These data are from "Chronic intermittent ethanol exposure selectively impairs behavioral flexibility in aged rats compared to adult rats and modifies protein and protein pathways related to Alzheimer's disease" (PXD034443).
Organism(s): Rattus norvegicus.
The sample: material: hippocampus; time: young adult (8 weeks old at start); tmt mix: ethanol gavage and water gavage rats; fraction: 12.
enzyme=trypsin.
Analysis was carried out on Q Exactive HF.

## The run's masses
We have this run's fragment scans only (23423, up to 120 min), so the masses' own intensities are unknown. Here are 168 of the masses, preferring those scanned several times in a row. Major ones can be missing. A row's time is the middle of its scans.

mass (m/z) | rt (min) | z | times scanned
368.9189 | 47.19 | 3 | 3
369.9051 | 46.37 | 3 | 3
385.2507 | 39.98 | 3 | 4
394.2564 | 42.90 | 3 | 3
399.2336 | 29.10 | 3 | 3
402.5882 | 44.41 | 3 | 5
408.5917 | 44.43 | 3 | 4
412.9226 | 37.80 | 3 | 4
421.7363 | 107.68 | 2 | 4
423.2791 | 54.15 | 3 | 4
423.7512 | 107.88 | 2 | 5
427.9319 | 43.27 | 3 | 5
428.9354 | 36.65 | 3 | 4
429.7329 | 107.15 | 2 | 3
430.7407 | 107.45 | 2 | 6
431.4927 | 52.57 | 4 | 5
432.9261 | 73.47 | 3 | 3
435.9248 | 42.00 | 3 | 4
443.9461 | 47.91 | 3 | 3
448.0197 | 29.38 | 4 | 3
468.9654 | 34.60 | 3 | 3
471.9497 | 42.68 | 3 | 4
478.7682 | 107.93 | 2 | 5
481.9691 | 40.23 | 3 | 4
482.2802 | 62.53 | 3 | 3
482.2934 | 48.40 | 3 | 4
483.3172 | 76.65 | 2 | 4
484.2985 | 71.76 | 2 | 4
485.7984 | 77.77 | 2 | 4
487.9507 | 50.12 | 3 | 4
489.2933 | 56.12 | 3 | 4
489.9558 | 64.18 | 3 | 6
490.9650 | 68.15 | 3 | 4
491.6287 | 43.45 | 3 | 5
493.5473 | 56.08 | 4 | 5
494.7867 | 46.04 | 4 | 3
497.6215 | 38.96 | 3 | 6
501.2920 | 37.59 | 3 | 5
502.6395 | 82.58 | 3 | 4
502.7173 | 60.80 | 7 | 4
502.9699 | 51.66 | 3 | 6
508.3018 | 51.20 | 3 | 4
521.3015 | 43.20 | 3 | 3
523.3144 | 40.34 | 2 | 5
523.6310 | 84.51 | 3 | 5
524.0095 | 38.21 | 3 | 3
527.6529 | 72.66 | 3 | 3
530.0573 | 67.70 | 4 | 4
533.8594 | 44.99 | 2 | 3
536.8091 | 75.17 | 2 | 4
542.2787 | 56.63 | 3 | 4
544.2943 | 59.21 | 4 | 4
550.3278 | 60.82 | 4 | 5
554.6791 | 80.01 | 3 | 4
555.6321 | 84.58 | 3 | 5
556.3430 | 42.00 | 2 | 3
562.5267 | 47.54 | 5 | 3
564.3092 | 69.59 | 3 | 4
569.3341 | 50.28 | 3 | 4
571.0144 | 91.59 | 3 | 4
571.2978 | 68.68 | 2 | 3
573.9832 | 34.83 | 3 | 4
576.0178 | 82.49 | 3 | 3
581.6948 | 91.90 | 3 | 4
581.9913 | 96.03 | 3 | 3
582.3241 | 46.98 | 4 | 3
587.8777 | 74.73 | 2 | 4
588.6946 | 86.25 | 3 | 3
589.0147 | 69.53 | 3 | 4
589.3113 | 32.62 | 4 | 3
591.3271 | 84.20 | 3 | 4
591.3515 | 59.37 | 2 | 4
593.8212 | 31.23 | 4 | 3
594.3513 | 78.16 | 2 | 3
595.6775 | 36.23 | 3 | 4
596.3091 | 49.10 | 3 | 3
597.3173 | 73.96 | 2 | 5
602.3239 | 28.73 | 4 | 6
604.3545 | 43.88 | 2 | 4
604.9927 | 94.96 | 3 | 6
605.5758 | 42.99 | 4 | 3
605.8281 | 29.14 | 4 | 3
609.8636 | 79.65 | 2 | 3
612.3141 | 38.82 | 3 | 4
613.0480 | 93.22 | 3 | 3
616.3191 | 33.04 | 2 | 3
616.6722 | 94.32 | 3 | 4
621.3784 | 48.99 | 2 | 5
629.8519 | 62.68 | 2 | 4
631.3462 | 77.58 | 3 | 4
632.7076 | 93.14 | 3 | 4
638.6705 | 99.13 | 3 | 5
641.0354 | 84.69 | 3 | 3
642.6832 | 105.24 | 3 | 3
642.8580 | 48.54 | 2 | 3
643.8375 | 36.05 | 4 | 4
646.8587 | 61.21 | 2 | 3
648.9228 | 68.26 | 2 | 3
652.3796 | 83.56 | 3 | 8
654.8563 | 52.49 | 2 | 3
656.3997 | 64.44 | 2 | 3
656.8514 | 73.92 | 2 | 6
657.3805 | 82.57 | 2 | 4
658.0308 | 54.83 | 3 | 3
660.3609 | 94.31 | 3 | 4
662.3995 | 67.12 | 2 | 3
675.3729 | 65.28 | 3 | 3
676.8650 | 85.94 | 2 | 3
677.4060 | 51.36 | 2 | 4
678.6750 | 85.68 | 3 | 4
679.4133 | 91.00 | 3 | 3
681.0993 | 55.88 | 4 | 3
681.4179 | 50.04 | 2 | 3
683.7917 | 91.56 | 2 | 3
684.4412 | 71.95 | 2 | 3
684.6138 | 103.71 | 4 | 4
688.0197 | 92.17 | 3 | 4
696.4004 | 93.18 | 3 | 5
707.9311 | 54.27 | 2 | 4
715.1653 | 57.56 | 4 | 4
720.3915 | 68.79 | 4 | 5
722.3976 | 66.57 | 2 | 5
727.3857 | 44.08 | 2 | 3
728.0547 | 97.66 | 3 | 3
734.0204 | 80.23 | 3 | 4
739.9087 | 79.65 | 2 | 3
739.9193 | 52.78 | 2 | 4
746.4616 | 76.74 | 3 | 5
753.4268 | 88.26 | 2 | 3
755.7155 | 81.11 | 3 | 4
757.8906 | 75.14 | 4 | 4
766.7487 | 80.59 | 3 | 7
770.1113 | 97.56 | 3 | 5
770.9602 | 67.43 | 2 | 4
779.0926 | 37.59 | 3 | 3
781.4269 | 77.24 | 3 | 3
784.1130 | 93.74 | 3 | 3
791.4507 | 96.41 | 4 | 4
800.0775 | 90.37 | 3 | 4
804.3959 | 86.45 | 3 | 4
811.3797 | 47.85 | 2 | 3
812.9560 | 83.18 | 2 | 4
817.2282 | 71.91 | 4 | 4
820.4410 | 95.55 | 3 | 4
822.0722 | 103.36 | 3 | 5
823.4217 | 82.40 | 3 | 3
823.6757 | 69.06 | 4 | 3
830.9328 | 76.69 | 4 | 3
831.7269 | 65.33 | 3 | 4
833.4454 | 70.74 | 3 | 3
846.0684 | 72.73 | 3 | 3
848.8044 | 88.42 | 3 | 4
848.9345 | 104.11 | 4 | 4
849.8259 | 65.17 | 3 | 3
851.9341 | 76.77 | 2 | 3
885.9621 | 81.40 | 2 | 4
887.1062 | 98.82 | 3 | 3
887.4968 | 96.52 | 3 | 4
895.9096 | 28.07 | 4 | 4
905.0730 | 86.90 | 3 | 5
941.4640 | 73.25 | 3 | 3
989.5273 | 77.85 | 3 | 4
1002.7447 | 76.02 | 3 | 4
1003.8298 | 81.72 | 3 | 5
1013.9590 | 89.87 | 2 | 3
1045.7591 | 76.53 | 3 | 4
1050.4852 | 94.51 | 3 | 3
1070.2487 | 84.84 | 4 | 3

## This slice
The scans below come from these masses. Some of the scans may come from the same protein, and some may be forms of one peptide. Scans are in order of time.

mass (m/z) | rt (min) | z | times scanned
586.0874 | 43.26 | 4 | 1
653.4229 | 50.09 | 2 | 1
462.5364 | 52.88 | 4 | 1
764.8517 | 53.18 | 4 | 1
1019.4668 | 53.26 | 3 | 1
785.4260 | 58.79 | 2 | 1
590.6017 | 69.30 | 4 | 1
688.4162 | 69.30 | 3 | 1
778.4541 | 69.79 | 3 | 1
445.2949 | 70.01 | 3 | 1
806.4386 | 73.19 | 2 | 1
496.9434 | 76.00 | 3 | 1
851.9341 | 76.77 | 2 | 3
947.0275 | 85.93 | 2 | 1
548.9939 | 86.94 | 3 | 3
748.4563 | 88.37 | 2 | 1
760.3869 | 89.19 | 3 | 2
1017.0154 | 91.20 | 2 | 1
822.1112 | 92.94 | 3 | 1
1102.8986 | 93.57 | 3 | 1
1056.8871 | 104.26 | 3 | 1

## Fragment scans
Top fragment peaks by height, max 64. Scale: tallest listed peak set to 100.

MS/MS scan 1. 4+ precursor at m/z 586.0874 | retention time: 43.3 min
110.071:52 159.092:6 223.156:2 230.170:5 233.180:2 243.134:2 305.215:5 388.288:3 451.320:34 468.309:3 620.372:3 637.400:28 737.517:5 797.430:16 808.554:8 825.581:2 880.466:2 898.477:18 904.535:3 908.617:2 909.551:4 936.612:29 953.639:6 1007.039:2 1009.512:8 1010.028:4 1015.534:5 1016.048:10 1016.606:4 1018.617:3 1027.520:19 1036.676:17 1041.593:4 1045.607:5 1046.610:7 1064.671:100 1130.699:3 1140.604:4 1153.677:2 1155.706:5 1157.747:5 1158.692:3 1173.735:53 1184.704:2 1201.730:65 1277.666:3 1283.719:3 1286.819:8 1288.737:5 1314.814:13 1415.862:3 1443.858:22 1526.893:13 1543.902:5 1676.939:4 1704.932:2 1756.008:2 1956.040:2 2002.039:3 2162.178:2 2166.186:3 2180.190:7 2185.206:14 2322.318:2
Peptide call: [TMTpro]-K[TMTpro]AQQHIETC[Carbamidomethyl]WK[TMTpro] - 99%
Peak annotations: imm H at 110.071, imm W at 159.092, internal-IE at 243.134, intact tag at 305.215, y1 at 451.320, y2-NH3 at 620.372, y2 at 637.400, b1 at 737.517, y3 at 797.430, b2 at 808.554, y4-H2O at 880.466, y4 at 898.477, a3 at 908.617, b3 at 936.612, y5-H2O at 1009.512, y5 at 1027.520, a4 at 1036.676, b4 at 1064.671, y6 at 1140.604, a5 at 1173.735, b5-NH3 at 1184.704, b5 at 1201.730, y7 at 1277.666, a6 at 1286.819, b6 at 1314.814, a7 at 1415.862, b7 at 1443.858, b8-H2O at 1526.893, a9 at 1676.939, b9 at 1704.932

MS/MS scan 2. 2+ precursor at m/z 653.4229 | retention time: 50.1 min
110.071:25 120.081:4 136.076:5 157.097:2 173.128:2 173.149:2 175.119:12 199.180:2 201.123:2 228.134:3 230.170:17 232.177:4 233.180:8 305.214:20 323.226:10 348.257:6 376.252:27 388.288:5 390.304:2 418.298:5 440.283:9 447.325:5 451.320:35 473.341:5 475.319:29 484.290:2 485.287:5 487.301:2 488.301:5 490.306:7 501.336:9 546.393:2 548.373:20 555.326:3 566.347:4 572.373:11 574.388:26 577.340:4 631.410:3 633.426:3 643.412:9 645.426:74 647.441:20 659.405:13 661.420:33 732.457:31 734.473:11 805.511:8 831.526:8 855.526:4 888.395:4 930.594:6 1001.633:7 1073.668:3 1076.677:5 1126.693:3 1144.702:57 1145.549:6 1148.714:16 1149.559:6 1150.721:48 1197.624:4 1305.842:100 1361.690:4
Peptide call: [TMTpro]-AVVSPPK[TMTpro] - 99%
Peak annotations: intact tag at 305.214, a1 at 348.257, b1 at 376.252, a2 at 447.325, y1 at 451.320, b2 at 475.319, a3 at 546.393, y2 at 548.373, b3 at 574.388, a4 at 633.426, b4-H2O at 643.412, y3 at 645.426, b4 at 661.420, y4 at 732.457, y5 at 831.526, b6 at 855.526, y6 at 930.594, parent at 1305.842

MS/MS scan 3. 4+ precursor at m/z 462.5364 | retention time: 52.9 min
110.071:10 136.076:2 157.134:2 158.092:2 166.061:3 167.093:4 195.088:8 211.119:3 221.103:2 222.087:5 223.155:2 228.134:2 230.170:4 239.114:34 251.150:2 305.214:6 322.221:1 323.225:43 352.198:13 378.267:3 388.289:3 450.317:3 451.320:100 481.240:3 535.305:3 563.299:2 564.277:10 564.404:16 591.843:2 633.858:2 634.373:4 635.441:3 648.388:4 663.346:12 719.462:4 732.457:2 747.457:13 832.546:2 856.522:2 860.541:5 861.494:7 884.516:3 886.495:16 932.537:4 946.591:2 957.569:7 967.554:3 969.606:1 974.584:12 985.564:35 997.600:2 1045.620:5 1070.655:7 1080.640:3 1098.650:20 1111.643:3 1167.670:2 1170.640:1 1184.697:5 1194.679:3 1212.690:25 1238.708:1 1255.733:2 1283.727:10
Peptide call: [TMTpro]-THIETVINALK[TMTpro] - 98%
Peak annotations: imm H at 110.071, internal-HI-CO at 223.155, internal-IN at 228.134, internal-HI at 251.150, intact tag at 305.214, a1 at 378.267, y1 at 451.320, internal-HIET at 481.240, y2 at 564.404, b9-NH3++ at 633.858, y3 at 635.441, y4-NH3 at 732.457, b5 at 886.495, a6 at 957.569, b6-H2O at 967.554, b6 at 985.564, a7 at 1070.655, b7-H2O at 1080.640, b7 at 1098.650, a8 at 1184.697, b8-H2O at 1194.679, b8 at 1212.690, a9 at 1255.733, b9 at 1283.727

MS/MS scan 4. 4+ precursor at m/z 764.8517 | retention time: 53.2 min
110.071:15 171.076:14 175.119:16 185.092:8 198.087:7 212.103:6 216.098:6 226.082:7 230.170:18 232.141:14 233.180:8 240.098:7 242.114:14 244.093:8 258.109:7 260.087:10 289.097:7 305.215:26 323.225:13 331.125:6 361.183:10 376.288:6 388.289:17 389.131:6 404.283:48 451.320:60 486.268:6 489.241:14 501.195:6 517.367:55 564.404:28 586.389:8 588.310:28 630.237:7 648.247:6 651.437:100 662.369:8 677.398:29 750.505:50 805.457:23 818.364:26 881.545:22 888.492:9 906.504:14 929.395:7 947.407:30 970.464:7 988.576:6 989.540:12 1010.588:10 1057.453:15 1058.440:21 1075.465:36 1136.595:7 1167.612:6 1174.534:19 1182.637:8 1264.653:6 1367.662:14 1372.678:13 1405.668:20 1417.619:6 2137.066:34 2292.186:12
Peptide call: [TMTpro]-VLC[Carbamidomethyl]QTTEQC[Carbamidomethyl]SQNEVQEDDVQEGR - 99%
Peak annotations: y1 at 175.119, internal-SQ-H2O at 198.087, internal-SQ at 216.098, internal-NE-H2O at 226.082, y2 at 232.141, internal-EQ-H2O at 240.098, internal-NE at 244.093, internal-EQ at 258.109, internal-C[Carbamidomethyl]Q at 289.097, intact tag at 305.215, y3 at 361.183, a1 at 376.288, b1 at 404.283, y4 at 489.241, b2 at 517.367, y5 at 588.310, b3 at 677.398, b4 at 805.457, y7 at 818.364, b5-H2O at 888.492, b5 at 906.504, y8-H2O at 929.395, y8 at 947.407, b6-H2O at 989.540, y9-H2O at 1057.453, y9-NH3 at 1058.440, y9 at 1075.465, b7 at 1136.595, y10 at 1174.534, b8 at 1264.653, y12 at 1417.619

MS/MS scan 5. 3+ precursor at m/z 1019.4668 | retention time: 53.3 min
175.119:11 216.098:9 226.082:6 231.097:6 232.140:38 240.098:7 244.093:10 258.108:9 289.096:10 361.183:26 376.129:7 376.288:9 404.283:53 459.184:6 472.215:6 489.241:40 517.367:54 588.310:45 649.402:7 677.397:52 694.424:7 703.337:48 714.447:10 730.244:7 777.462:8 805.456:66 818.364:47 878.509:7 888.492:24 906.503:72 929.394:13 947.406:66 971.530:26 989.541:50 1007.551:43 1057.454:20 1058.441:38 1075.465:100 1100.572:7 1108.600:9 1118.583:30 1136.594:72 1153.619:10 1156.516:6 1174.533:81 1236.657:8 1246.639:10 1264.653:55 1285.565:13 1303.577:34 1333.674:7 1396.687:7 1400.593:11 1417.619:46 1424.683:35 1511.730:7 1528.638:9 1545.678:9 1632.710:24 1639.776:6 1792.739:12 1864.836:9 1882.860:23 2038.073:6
Same neutral mass as scan 4, in a different charge state and at about the same time. Shared peaks include scan 4's y3, y4, y5, y7, y8, y9, y10 and y12.
Peptide call: [TMTpro]-VLC[Carbamidomethyl]QTTEQC[Carbamidomethyl]SQNEVQEDDVQEGR - 99%
Peak annotations: y1 at 175.119, internal-SQ at 216.098, internal-NE-H2O at 226.082, internal-TE at 231.097, y2 at 232.140, internal-EQ-H2O at 240.098, internal-NE at 244.093, internal-EQ at 258.108, internal-C[Carbamidomethyl]Q at 289.096, y3 at 361.183, internal-QC[Carbamidomethyl]S at 376.129, a1 at 376.288, b1 at 404.283, internal-SQNE at 459.184, y4-NH3 at 472.215, y4 at 489.241, b2 at 517.367, y5 at 588.310, a3 at 649.402, b3 at 677.397, y6 at 703.337, a4 at 777.462, b4 at 805.456, y7 at 818.364, a5 at 878.509, b5-H2O at 888.492, b5 at 906.503, y8-H2O at 929.394, y8 at 947.406, b6-H2O at 989.541, b6 at 1007.551, y9-H2O at 1057.454, y9-NH3 at 1058.441, y9 at 1075.465, a7 at 1108.600, b7-H2O at 1118.583, b7 at 1136.594, y10-H2O at 1156.516, y10 at 1174.533, a8 at 1236.657, b8-H2O at 1246.639, b8 at 1264.653, y11-H2O at 1285.565, y11 at 1303.577, a9 at 1396.687, y12-NH3 at 1400.593, y12 at 1417.619, b9 at 1424.683, y13-NH3 at 1528.638, y13 at 1545.678, y14 at 1632.710, b11 at 1639.776, y15 at 1792.739, b13-H2O at 1864.836, b13 at 1882.860

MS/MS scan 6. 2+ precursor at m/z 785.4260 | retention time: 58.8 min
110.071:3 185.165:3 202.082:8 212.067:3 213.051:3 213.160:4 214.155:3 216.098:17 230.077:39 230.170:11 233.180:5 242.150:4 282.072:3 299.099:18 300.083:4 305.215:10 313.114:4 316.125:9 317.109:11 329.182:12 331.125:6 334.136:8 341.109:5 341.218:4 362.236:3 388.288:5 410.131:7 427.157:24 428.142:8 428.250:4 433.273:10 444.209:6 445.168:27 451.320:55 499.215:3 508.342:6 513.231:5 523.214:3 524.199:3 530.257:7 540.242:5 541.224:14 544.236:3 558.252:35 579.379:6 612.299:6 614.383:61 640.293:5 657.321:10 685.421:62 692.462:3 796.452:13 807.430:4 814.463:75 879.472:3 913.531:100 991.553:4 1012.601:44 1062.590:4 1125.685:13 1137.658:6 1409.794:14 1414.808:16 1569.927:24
Peptide call: NDSQLVVEAYK[TMTpro] - 99%
Peak annotations: internal-LV-CO at 185.165, a2 at 202.082, b2-H2O at 212.067, b2-NH3 at 213.051, internal-LV at 213.160, internal-QL-CO at 214.155, internal-SQ at 216.098, b2 at 230.077, internal-QL at 242.150, b3-H2O at 299.099, b3-NH3 at 300.083, intact tag at 305.215, internal-DSQ-H2O at 313.114, b3 at 317.109, internal-SQL at 329.182, internal-DSQ at 331.125, internal-QLV at 341.218, b4-H2O at 427.157, b4-NH3 at 428.142, internal-SQLV at 428.250, internal-DSQL at 444.209, b4 at 445.168, y1 at 451.320, a5 at 530.257, b5-H2O at 540.242, b5-NH3 at 541.224, b5 at 558.252, y2 at 614.383, b6-NH3 at 640.293, b6 at 657.321, y3 at 685.421, y4-H2O at 796.452, y4 at 814.463, y5 at 913.531, y6 at 1012.601, y7 at 1125.685

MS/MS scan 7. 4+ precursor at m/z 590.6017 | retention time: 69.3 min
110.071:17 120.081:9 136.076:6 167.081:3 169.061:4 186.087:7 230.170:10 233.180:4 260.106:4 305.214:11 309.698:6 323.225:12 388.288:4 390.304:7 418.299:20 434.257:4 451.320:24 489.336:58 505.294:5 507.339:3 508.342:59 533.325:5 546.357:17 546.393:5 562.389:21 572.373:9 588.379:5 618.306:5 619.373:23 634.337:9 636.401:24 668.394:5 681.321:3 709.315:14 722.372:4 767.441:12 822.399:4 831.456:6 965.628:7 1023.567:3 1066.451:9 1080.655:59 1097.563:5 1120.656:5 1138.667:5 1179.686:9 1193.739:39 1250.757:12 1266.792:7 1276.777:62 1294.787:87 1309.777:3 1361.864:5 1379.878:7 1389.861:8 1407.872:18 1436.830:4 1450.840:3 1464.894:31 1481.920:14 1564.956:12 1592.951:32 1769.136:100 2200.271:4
Peptide call: [TMTpro]-LDK[TMTpro]DLTIGQMQGK[TMTpro] - 99%
Peak annotations: internal-GQ at 186.087, internal-QM at 260.106, intact tag at 305.214, a1 at 390.304, b1 at 418.299, y1 at 451.320, y2 at 508.342, b2 at 533.325, y3-NH3 at 619.373, y3 at 636.401, y4 at 767.441, b3 at 965.628, b4 at 1080.655, b5 at 1193.739, a6 at 1266.792, b6-H2O at 1276.777, b6 at 1294.787, a7 at 1379.878, b7-H2O at 1389.861, b7 at 1407.872, b8 at 1464.894, a9 at 1564.956, b9 at 1592.951

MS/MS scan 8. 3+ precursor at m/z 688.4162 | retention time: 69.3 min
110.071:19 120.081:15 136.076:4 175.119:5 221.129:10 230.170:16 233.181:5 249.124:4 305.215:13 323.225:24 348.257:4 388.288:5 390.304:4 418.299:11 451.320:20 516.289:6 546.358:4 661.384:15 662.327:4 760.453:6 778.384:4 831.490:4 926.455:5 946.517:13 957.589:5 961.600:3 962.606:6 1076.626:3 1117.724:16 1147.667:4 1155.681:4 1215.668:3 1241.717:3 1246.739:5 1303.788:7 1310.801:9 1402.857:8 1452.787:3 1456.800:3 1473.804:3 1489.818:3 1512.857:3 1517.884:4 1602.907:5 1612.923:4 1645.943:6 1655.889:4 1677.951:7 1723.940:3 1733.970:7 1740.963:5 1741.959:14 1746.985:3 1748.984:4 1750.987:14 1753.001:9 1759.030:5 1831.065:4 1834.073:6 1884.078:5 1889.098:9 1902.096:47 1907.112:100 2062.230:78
Peptide call: [TMTpro]-LQDVADSFK[TMTpro]K[TMTpro] - 99%
Peak annotations: imm F at 120.081, intact tag at 305.215, a1 at 390.304, b1 at 418.299, y1 at 451.320, b2 at 546.358, b3 at 661.384, b4 at 760.453, b5 at 831.490, b6 at 946.517, y4 at 1117.724, y6 at 1303.788, y7 at 1402.857, y8 at 1517.884, b9 at 1612.923, y9 at 1645.943

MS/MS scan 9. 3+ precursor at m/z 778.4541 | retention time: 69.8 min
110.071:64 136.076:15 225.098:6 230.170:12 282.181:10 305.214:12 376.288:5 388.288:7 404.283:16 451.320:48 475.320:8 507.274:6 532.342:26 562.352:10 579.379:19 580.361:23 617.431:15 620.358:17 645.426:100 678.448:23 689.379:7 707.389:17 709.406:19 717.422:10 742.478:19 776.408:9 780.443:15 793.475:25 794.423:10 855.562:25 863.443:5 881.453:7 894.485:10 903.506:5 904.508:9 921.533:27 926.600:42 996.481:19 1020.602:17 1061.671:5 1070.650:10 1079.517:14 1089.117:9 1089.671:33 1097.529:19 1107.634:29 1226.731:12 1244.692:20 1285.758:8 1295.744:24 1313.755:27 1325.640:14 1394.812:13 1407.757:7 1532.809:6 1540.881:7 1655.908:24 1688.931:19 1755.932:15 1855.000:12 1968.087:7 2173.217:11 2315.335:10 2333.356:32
Peptide call: [TMTpro]-VAGIPLAYHSVQDVQK[TMTpro] - 99%
Peak annotations: imm H at 110.071, imm Y at 136.076, internal-HS at 225.098, internal-PLA at 282.181, intact tag at 305.214, a1 at 376.288, b1 at 404.283, y1 at 451.320, b2 at 475.320, b3 at 532.342, y2-NH3 at 562.352, y2 at 579.379, a4 at 617.431, b4 at 645.426, y3 at 678.448, b5 at 742.478, y4 at 793.475, b6 at 855.562, y5-NH3 at 904.508, y5 at 921.533, b7 at 926.600, y6 at 1020.602, a8 at 1061.671, b8 at 1089.671, y7 at 1107.634, b9 at 1226.731, y8 at 1244.692, a10 at 1285.758, b10-H2O at 1295.744, b10 at 1313.755, b11-H2O at 1394.812, y9 at 1407.757, b12 at 1540.881, b13 at 1655.908, y12 at 1688.931, parent at 2333.356
Probably mixed in: [TMTpro]-DSLSSSDTLDLNAEEK[TMTpro] (3+, m/z 778.07): b2 at 507.274, y2 at 580.361, b3 at 620.358, b4 at 707.389, y3 at 709.406, y4 at 780.443, b5 at 794.423, b6 at 881.453, y5 at 894.485, b7 at 996.481, b8 at 1097.529, b10 at 1325.640

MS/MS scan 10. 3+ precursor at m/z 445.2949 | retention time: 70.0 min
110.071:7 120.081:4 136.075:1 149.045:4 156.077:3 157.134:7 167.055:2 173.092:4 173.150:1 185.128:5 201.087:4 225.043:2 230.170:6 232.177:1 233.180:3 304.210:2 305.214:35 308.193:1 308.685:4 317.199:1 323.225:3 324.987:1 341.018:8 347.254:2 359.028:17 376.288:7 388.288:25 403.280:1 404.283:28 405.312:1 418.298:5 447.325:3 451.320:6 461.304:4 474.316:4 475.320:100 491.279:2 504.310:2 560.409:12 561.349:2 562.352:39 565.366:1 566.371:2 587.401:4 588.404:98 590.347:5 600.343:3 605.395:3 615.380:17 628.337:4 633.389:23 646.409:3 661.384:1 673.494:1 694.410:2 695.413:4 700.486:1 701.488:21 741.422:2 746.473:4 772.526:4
Peptide call: [TMTpro]-VAILAE[Dehydrated]K[TMTpro] - 90%
Peak annotations: internal-AI-CO at 157.134, internal-AI at 185.128, intact tag at 305.214, y3-H2O++ at 308.193, y3-NH3++ at 308.685, y3++ at 317.199, a1 at 376.288, b1 at 404.283, a2 at 447.325, y1 at 451.320, b2 at 475.320, a3 at 560.409, y2 at 562.352, b3 at 588.404, y3-H2O at 615.380, y3 at 633.389, a4 at 673.494, b4 at 701.488, y4 at 746.473, b5 at 772.526

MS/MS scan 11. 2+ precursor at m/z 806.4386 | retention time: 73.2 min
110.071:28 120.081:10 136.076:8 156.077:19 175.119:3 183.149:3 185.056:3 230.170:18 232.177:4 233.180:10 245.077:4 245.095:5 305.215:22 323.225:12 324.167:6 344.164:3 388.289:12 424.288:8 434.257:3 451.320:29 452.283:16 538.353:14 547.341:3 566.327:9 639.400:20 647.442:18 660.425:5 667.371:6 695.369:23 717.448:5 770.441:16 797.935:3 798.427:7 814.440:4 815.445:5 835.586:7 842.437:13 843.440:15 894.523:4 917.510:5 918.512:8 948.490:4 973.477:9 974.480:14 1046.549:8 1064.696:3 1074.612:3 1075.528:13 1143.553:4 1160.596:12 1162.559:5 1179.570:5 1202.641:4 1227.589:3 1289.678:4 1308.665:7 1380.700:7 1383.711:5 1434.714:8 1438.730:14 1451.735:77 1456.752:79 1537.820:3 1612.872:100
Peptide call: [TMTpro]-FNEFMTSK[TMTpro] - 99%
Peak annotations: imm F at 120.081, intact tag at 305.215, a1 at 424.288, y1 at 451.320, b1 at 452.283, y2 at 538.353, b2 at 566.327, y3 at 639.400, a3 at 667.371, b3 at 695.369, y4 at 770.441, a4 at 814.440, b4 at 842.437, y5 at 917.510, b5 at 973.477, y6 at 1046.549, b7-H2O at 1143.553, y7 at 1160.596

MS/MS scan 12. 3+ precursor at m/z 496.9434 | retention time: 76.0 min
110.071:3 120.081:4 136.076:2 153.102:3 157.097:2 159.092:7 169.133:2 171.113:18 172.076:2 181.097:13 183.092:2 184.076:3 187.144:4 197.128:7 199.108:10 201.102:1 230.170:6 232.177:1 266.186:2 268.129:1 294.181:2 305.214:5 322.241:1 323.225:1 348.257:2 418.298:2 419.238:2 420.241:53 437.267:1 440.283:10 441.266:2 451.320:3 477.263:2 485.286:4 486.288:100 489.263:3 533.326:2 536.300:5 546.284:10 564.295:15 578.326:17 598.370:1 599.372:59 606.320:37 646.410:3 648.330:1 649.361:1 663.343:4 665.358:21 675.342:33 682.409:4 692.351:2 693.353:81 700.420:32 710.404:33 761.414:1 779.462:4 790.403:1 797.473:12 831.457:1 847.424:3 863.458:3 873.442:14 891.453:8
Peptide call: none found

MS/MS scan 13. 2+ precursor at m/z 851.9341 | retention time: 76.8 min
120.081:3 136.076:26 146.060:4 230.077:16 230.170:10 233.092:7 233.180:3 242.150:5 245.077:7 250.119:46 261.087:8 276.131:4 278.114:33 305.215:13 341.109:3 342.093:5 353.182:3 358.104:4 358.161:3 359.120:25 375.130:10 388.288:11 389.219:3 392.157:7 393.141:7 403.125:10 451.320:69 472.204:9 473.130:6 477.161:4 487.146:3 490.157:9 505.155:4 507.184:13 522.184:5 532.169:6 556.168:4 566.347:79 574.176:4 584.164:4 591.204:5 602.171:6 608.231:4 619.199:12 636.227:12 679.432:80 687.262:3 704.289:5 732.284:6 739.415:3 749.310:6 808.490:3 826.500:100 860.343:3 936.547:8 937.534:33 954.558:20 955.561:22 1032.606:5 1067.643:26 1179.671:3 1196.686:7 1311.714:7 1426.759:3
Peptide call: NYNDELQFLDK[TMTpro] - 99%
Peak annotations: imm F at 120.081, imm Y at 136.076, internal-ND at 230.077, internal-LQ at 242.150, internal-DE at 245.077, a2 at 250.119, b2-NH3 at 261.087, b2 at 278.114, intact tag at 305.215, internal-NDE-H2O at 341.109, internal-DEL at 358.161, internal-NDE at 359.120, b3-NH3 at 375.130, internal-LQF at 389.219, b3 at 392.157, internal-YND at 393.141, y1 at 451.320, internal-NDEL at 472.204, b4-NH3 at 490.157, b4 at 507.184, internal-YNDE at 522.184, y2 at 566.347, a5 at 608.231, b5-NH3 at 619.199, b5 at 636.227, y3 at 679.432, b6-NH3 at 732.284, b6 at 749.310, y4-H2O at 808.490, y4 at 826.500, b7-NH3 at 860.343, y5-H2O at 936.547, y5-NH3 at 937.534, y5 at 954.558, y5 iso1 at 955.561, y6 at 1067.643, y7 at 1196.686, y8 at 1311.714

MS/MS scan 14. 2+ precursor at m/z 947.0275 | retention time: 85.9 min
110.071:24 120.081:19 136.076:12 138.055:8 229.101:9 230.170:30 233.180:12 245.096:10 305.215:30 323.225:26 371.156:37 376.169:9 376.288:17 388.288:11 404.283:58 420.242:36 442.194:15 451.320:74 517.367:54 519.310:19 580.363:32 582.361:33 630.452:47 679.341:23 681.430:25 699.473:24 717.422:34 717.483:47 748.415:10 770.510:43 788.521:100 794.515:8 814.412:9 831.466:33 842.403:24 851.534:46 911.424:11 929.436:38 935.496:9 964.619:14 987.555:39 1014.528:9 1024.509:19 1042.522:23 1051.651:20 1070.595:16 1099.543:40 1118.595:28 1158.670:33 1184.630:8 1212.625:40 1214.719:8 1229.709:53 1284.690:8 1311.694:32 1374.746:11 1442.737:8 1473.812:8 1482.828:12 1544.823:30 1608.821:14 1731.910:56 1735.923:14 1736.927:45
Peptide call: [TMTpro]-DVC[Carbamidomethyl]YSIGLVMK[TMTpro] - 99%
Peak annotations: imm Y at 136.076, intact tag at 305.215, b1 at 420.242, y1 at 451.320, b2 at 519.310, y2 at 582.361, b3 at 679.341, y3 at 681.430, y4 at 794.515, a4 at 814.412, b4 at 842.403, y5 at 851.534, b5-H2O at 911.424, b5 at 929.436, y6 at 964.619, a6 at 1014.528, b6-H2O at 1024.509, b6 at 1042.522, y7 at 1051.651, b7 at 1099.543, a8 at 1184.630, b8 at 1212.625, y8 at 1214.719, b9 at 1311.694, y9 at 1374.746, b10 at 1442.737, y10 at 1473.812

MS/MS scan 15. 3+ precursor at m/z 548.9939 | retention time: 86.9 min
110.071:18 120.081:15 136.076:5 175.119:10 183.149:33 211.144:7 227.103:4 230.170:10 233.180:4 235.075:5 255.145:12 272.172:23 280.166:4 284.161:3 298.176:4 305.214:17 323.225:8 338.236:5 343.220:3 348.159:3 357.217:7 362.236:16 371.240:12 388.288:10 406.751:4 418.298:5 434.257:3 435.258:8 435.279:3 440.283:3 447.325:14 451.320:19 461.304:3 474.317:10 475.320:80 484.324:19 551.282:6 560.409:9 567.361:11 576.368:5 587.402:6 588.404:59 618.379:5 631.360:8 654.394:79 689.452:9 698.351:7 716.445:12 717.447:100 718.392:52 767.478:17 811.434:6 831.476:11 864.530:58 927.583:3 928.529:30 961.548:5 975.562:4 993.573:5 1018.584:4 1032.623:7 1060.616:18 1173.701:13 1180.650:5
Peptide call: [TMTpro]-GLIEPISM[Oxidation]IVPR - 99%
Peak annotations: y1 at 175.119, internal-PI-CO at 183.149, internal-PI at 211.144, internal-EP at 227.103, internal-SM[Oxidation] at 235.075, y2-NH3 at 255.145, y2 at 272.172, internal-PIS-H2O at 280.166, internal-PIS at 298.176, intact tag at 305.214, internal-ISM[Oxidation] at 348.159, b1 at 362.236, y3 at 371.240, a2 at 447.325, b2 at 475.320, y4 at 484.324, a3 at 560.409, y5-CH4SO at 567.361, b3 at 588.404, y5 at 631.360, y6-CH4SO at 654.394, a4 at 689.452, b4 at 717.447, y6 at 718.392, y7-CH4SO at 767.478, y7 at 831.476, y8-CH4SO at 864.530, b6 at 927.583, y8 at 928.529, y9-CH4SO at 993.573

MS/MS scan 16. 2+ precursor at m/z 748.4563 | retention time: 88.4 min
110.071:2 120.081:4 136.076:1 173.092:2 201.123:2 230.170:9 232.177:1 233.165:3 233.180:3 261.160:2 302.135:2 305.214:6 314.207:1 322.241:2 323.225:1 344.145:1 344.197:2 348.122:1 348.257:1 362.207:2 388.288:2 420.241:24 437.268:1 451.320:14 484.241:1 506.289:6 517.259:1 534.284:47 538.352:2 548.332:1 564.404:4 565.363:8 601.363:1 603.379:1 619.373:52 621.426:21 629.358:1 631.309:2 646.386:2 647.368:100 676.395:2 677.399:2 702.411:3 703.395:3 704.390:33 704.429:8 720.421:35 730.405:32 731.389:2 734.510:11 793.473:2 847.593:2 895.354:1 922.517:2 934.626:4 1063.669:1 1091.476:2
Peptide call: LFTAESLIGLK[TMTpro] - 90%
Peak annotations: imm F at 120.081, a2 at 233.165, b2 at 261.160, intact tag at 305.214, b3-H2O at 344.197, b3 at 362.207, y1 at 451.320, y2 at 564.404, y3 at 621.426, b6-H2O at 631.309, y4 at 734.510, y5 at 847.593, y6 at 934.626, y7 at 1063.669

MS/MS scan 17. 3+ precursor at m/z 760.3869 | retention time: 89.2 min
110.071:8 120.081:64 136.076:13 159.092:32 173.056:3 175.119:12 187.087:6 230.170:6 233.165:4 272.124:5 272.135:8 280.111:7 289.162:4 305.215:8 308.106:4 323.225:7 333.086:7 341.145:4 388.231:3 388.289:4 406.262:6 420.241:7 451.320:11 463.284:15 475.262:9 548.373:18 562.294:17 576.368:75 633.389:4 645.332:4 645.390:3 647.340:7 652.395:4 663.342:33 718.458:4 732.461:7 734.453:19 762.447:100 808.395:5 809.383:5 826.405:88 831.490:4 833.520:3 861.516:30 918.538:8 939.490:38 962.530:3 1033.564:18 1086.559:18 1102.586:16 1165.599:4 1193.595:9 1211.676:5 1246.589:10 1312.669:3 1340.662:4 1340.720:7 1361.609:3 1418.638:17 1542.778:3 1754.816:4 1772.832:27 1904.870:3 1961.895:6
Peptide call: [TMTpro]-TGLWVGDC[Carbamidomethyl]FIYTSSVNR - 99%
Peak annotations: imm F at 120.081, imm Y at 136.076, imm W at 159.092, internal-GD at 173.056, y1 at 175.119, internal-VGD at 272.124, y2-NH3 at 272.135, internal-C[Carbamidomethyl]F-CO at 280.111, y2 at 289.162, intact tag at 305.215, internal-C[Carbamidomethyl]F at 308.106, internal-GDC[Carbamidomethyl] at 333.086, y3 at 388.231, b1 at 406.262, b2 at 463.284, y4 at 475.262, a3 at 548.373, y5 at 562.294, b3 at 576.368, y6-H2O at 645.332, y6 at 663.342, a4 at 734.453, b4 at 762.447, y7-H2O at 808.395, y7-NH3 at 809.383, y7 at 826.405, a5 at 833.520, b5 at 861.516, b6 at 918.538, y8 at 939.490, b7 at 1033.564, y9 at 1086.559, a8 at 1165.599, b8 at 1193.595, y10 at 1246.589, a9 at 1312.669, b9 at 1340.662, y11 at 1361.609, y12 at 1418.638

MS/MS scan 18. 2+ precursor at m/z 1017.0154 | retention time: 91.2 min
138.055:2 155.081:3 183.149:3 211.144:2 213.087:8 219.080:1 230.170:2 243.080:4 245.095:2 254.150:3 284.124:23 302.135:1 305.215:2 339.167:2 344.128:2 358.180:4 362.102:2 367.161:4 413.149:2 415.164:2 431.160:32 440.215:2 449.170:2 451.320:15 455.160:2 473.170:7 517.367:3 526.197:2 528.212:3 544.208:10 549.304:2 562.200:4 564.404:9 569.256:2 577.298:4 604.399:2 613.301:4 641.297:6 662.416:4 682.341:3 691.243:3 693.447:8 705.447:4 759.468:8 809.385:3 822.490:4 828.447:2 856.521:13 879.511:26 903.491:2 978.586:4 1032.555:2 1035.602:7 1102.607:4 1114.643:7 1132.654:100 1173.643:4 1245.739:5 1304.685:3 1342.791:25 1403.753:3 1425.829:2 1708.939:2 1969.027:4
Peptide call: [Acetyl]-SMPDAM[Oxidation]PLPGVGEELK[TMTpro] - 99%
Peak annotations: internal-PG at 155.081, internal-PL-CO at 183.149, internal-PL at 211.144, internal-PD at 213.087, internal-AM[Oxidation] at 219.080, b2-H2O at 243.080, internal-M[Oxidation]P at 245.095, internal-PGV at 254.150, internal-PDA at 284.124, intact tag at 305.215, internal-MPD at 344.128, internal-M[Oxidation]PL at 358.180, internal-MPDA at 415.164, internal-PDAM[Oxidation] at 431.160, internal-PGVGE at 440.215, y1 at 451.320, b4-H2O at 455.160, b4 at 473.170, b5-H2O at 526.197, internal-PDAM[Oxidation]P at 528.212, b5 at 544.208, y2 at 564.404, internal-PGVGEE at 569.256, internal-PDAM[Oxidation]PL at 641.297, b6 at 691.243, y3 at 693.447, y4 at 822.490, y5 at 879.511, y6 at 978.586, y7 at 1035.602, y8-H2O at 1114.643, y8 at 1132.654, y9 at 1245.739, y10 at 1342.791, y11-CH4SO at 1425.829, y14-CH4SO at 1708.939
Probably mixed in: [TMTpro]-VISPTGNEAMVPSVC[Carbamidomethyl]FTVPPPNK[TMTpro] (3+, m/z 1017.22): b2 at 517.367, b3 at 604.399, y3 at 662.416, y4 at 759.468, y5 at 856.521, b8 at 1102.607, b9 at 1173.643, b10 at 1304.685, b11 at 1403.753

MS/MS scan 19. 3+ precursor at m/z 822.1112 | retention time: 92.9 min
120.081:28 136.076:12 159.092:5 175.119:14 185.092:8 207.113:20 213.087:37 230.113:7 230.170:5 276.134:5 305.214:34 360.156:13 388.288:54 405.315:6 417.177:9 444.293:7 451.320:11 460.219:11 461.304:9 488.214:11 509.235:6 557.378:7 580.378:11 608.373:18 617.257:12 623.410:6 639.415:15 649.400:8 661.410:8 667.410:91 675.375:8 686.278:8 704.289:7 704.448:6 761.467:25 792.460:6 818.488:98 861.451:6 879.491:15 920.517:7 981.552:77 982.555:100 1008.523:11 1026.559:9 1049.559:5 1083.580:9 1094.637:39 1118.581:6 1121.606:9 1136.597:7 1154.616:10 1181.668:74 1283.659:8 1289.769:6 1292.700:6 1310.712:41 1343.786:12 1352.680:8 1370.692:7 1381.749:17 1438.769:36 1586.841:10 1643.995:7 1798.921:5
Peptide call: SFK[TMTpro]PDFGAESIYGGFLLGVR - 99%
Peak annotations: imm F at 120.081, imm Y at 136.076, y1 at 175.119, internal-PD-CO at 185.092, a2 at 207.113, internal-PD at 213.087, internal-FGA at 276.134, intact tag at 305.214, internal-PDF at 360.156, internal-PDFG at 417.177, y4 at 444.293, internal-PDFGA at 488.214, y5 at 557.378, internal-FK[TMTpro] at 580.378, internal-PDFGAE at 617.257, a3 at 639.415, b3-H2O at 649.400, b3 at 667.410, y6 at 704.448, y7 at 761.467, internal-FK[TMTpro]PD at 792.460, y8 at 818.488, b5 at 879.491, y9 at 981.552, b6 at 1026.559, b7 at 1083.580, y10 at 1094.637, b8-H2O at 1136.597, b8 at 1154.616, y11 at 1181.668, b9 at 1283.659, y12-H2O at 1292.700, y12 at 1310.712, b10-H2O at 1352.680, b10 at 1370.692, y13 at 1381.749, y14 at 1438.769

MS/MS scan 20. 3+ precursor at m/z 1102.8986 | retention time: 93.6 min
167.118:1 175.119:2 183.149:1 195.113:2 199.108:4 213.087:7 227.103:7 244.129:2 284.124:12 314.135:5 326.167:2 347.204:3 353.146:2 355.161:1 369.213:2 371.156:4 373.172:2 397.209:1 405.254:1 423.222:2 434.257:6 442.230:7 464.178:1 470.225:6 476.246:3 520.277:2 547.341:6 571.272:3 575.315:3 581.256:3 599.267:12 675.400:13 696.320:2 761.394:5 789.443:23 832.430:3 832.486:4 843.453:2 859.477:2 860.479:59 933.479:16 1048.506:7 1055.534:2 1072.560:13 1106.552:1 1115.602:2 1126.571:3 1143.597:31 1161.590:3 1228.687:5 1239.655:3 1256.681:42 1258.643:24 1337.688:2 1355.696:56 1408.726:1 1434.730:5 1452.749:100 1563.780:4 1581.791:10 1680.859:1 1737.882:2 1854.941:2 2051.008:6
Peptide call: [TMTpro]-ELQNAPDAIPESGVEPPPLDTAWVEATR - 99%
Peak annotations: internal-PP-CO at 167.118, y1 at 175.119, internal-PP at 195.113, internal-PE-CO at 199.108, internal-PD at 213.087, internal-PE at 227.103, internal-SGV at 244.129, internal-APD at 284.124, internal-PES at 314.135, y3 at 347.204, internal-APDA at 355.161, internal-PESG at 371.156, internal-ESGV at 373.172, internal-PDAI at 397.209, internal-VEPP at 423.222, b1 at 434.257, internal-PESGV at 470.225, y4 at 476.246, internal-PPPLD at 520.277, b2 at 547.341, y5 at 575.315, internal-PESGVE at 599.267, b3 at 675.400, y6 at 761.394, b4 at 789.443, y7 at 832.430, a5 at 832.486, b5-NH3 at 843.453, b5 at 860.479, y8 at 933.479, y9 at 1048.506, b7-NH3 at 1055.534, b7 at 1072.560, a8 at 1115.602, b8-NH3 at 1126.571, b8 at 1143.597, y10 at 1161.590, a9 at 1228.687, b9-NH3 at 1239.655, b9 at 1256.681, y11 at 1258.643, y12-H2O at 1337.688, y12 at 1355.696, y13-H2O at 1434.730, y13 at 1452.749, y14-H2O at 1563.780, y14 at 1581.791, y15 at 1680.859, y16 at 1737.882, b15 at 1854.941, y19 at 2051.008

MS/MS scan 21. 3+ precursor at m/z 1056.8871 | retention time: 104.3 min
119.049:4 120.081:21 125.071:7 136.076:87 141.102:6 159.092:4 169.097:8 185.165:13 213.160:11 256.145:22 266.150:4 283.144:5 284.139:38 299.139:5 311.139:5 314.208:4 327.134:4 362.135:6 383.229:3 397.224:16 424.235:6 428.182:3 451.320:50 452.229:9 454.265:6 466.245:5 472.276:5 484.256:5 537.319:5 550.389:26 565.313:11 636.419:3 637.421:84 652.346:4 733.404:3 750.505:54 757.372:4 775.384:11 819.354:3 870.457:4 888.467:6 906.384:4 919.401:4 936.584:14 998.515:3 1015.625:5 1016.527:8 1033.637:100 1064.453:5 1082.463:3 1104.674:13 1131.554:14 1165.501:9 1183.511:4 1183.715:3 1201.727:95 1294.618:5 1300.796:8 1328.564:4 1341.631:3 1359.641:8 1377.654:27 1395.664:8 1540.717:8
Peptide call: IVTSASTDLQDYTYYFVPAPWLSVK[TMTpro] - 99%
Peak annotations: imm F at 120.081, imm Y at 136.076, internal-PA-CO at 141.102, imm W at 159.092, internal-PA at 169.097, a2 at 185.165, b2 at 213.160, internal-PW-CO at 256.145, internal-PAP at 266.150, internal-YF-CO at 283.144, internal-PW at 284.139, internal-YY-CO at 299.139, internal-YF at 311.139, b3 at 314.208, internal-YY at 327.134, b4-H2O at 383.229, internal-PWL at 397.224, internal-YTY at 428.182, y1 at 451.320, internal-PAPW at 452.229, b5-H2O at 454.265, b5 at 472.276, internal-PWLS at 484.256, y2 at 550.389, internal-PAPWL at 565.313, y3 at 637.421, internal-PAPWLS at 652.346, y4 at 750.505, b8-H2O at 757.372, b8 at 775.384, b9-H2O at 870.457, b9 at 888.467, y5 at 936.584, b10-H2O at 998.515, y6-H2O at 1015.625, b10 at 1016.527, y6 at 1033.637, y7 at 1104.674, b11 at 1131.554, y8-H2O at 1183.715, y8 at 1201.727, b12 at 1294.618, y9 at 1300.796, b13-H2O at 1377.654, b13 at 1395.664, b14-H2O at 1540.717

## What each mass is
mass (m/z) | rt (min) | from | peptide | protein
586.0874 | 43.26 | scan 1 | [TMTpro]-K[TMTpro]AQQHIETC[Carbamidomethyl]WK[TMTpro] | Fnbp1
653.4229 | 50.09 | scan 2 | [TMTpro]-AVVSPPK[TMTpro] | Ranbp2
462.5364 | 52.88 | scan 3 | [TMTpro]-THIETVINALK[TMTpro] | Ap2a2
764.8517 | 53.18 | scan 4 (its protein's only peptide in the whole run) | [TMTpro]-VLC[Carbamidomethyl]QTTEQC[Carbamidomethyl]SQNEVQEDDVQEGR | Ccdc186 (rests on one peptide)
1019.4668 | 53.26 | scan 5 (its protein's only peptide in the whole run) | [TMTpro]-VLC[Carbamidomethyl]QTTEQC[Carbamidomethyl]SQNEVQEDDVQEGR | Ccdc186 (rests on one peptide)
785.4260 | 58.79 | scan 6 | NDSQLVVEAYK[TMTpro] | Fnbp1
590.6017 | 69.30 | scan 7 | [TMTpro]-LDK[TMTpro]DLTIGQMQGK[TMTpro] | Ppme1
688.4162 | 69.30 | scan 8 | [TMTpro]-LQDVADSFK[TMTpro]K[TMTpro] | Ranbp2
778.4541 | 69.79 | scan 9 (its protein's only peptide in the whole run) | [TMTpro]-VAGIPLAYHSVQDVQK[TMTpro] | Adprs (rests on one peptide)
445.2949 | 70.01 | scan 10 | [TMTpro]-VAILAE[Dehydrated]K[TMTpro] | Ap2a2
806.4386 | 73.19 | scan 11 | [TMTpro]-FNEFMTSK[TMTpro] | Fnbp1
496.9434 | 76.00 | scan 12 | not assigned | -
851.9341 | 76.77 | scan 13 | NYNDELQFLDK[TMTpro] | Rtcb
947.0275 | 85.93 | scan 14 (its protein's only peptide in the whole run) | [TMTpro]-DVC[Carbamidomethyl]YSIGLVMK[TMTpro] | Fbxo21 (rests on one peptide)
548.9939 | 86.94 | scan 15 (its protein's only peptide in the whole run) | [TMTpro]-GLIEPISM[Oxidation]IVPR | Coro2b (rests on one peptide)
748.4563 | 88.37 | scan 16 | LFTAESLIGLK[TMTpro] | Arcn1
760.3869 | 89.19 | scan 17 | [TMTpro]-TGLWVGDC[Carbamidomethyl]FIYTSSVNR | Copb2
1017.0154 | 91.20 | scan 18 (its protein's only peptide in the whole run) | [Acetyl]-SMPDAM[Oxidation]PLPGVGEELK[TMTpro] | Ahcyl1 (rests on one peptide)
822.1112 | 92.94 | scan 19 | SFK[TMTpro]PDFGAESIYGGFLLGVR | Copb2
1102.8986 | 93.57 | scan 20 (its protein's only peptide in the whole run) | [TMTpro]-ELQNAPDAIPESGVEPPPLDTAWVEATR | Gps1 (rests on one peptide)
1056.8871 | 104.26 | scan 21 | IVTSASTDLQDYTYYFVPAPWLSVK[TMTpro] | Ap2a2

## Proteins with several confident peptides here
- Scans 1, 6 and 11: 3 peptides of Formin-binding protein 1 (Fnbp1, Q8R511). These scans cover residues 122-132, 263-273 and 370-377 of its 616 residues.
- Scans 2 and 8: 2 peptides of E3 SUMO-protein ligase RanBP2 (Ranbp2, A0A8I5YC36). These scans cover residues 2300-2309 and 2383-2389 of its 3114 residues.
- Scans 3, 10 and 21: 3 peptides of AP-2 complex subunit alpha-2 (Ap2a2, P18484). These scans cover residues 236-260, 367-377 and 427-433 of its 938 residues.
- Scans 17 and 19: 2 peptides of Coatomer subunit beta' (Copb2, O35142). These scans cover residues 423-442 and 526-542 of its 905 residues.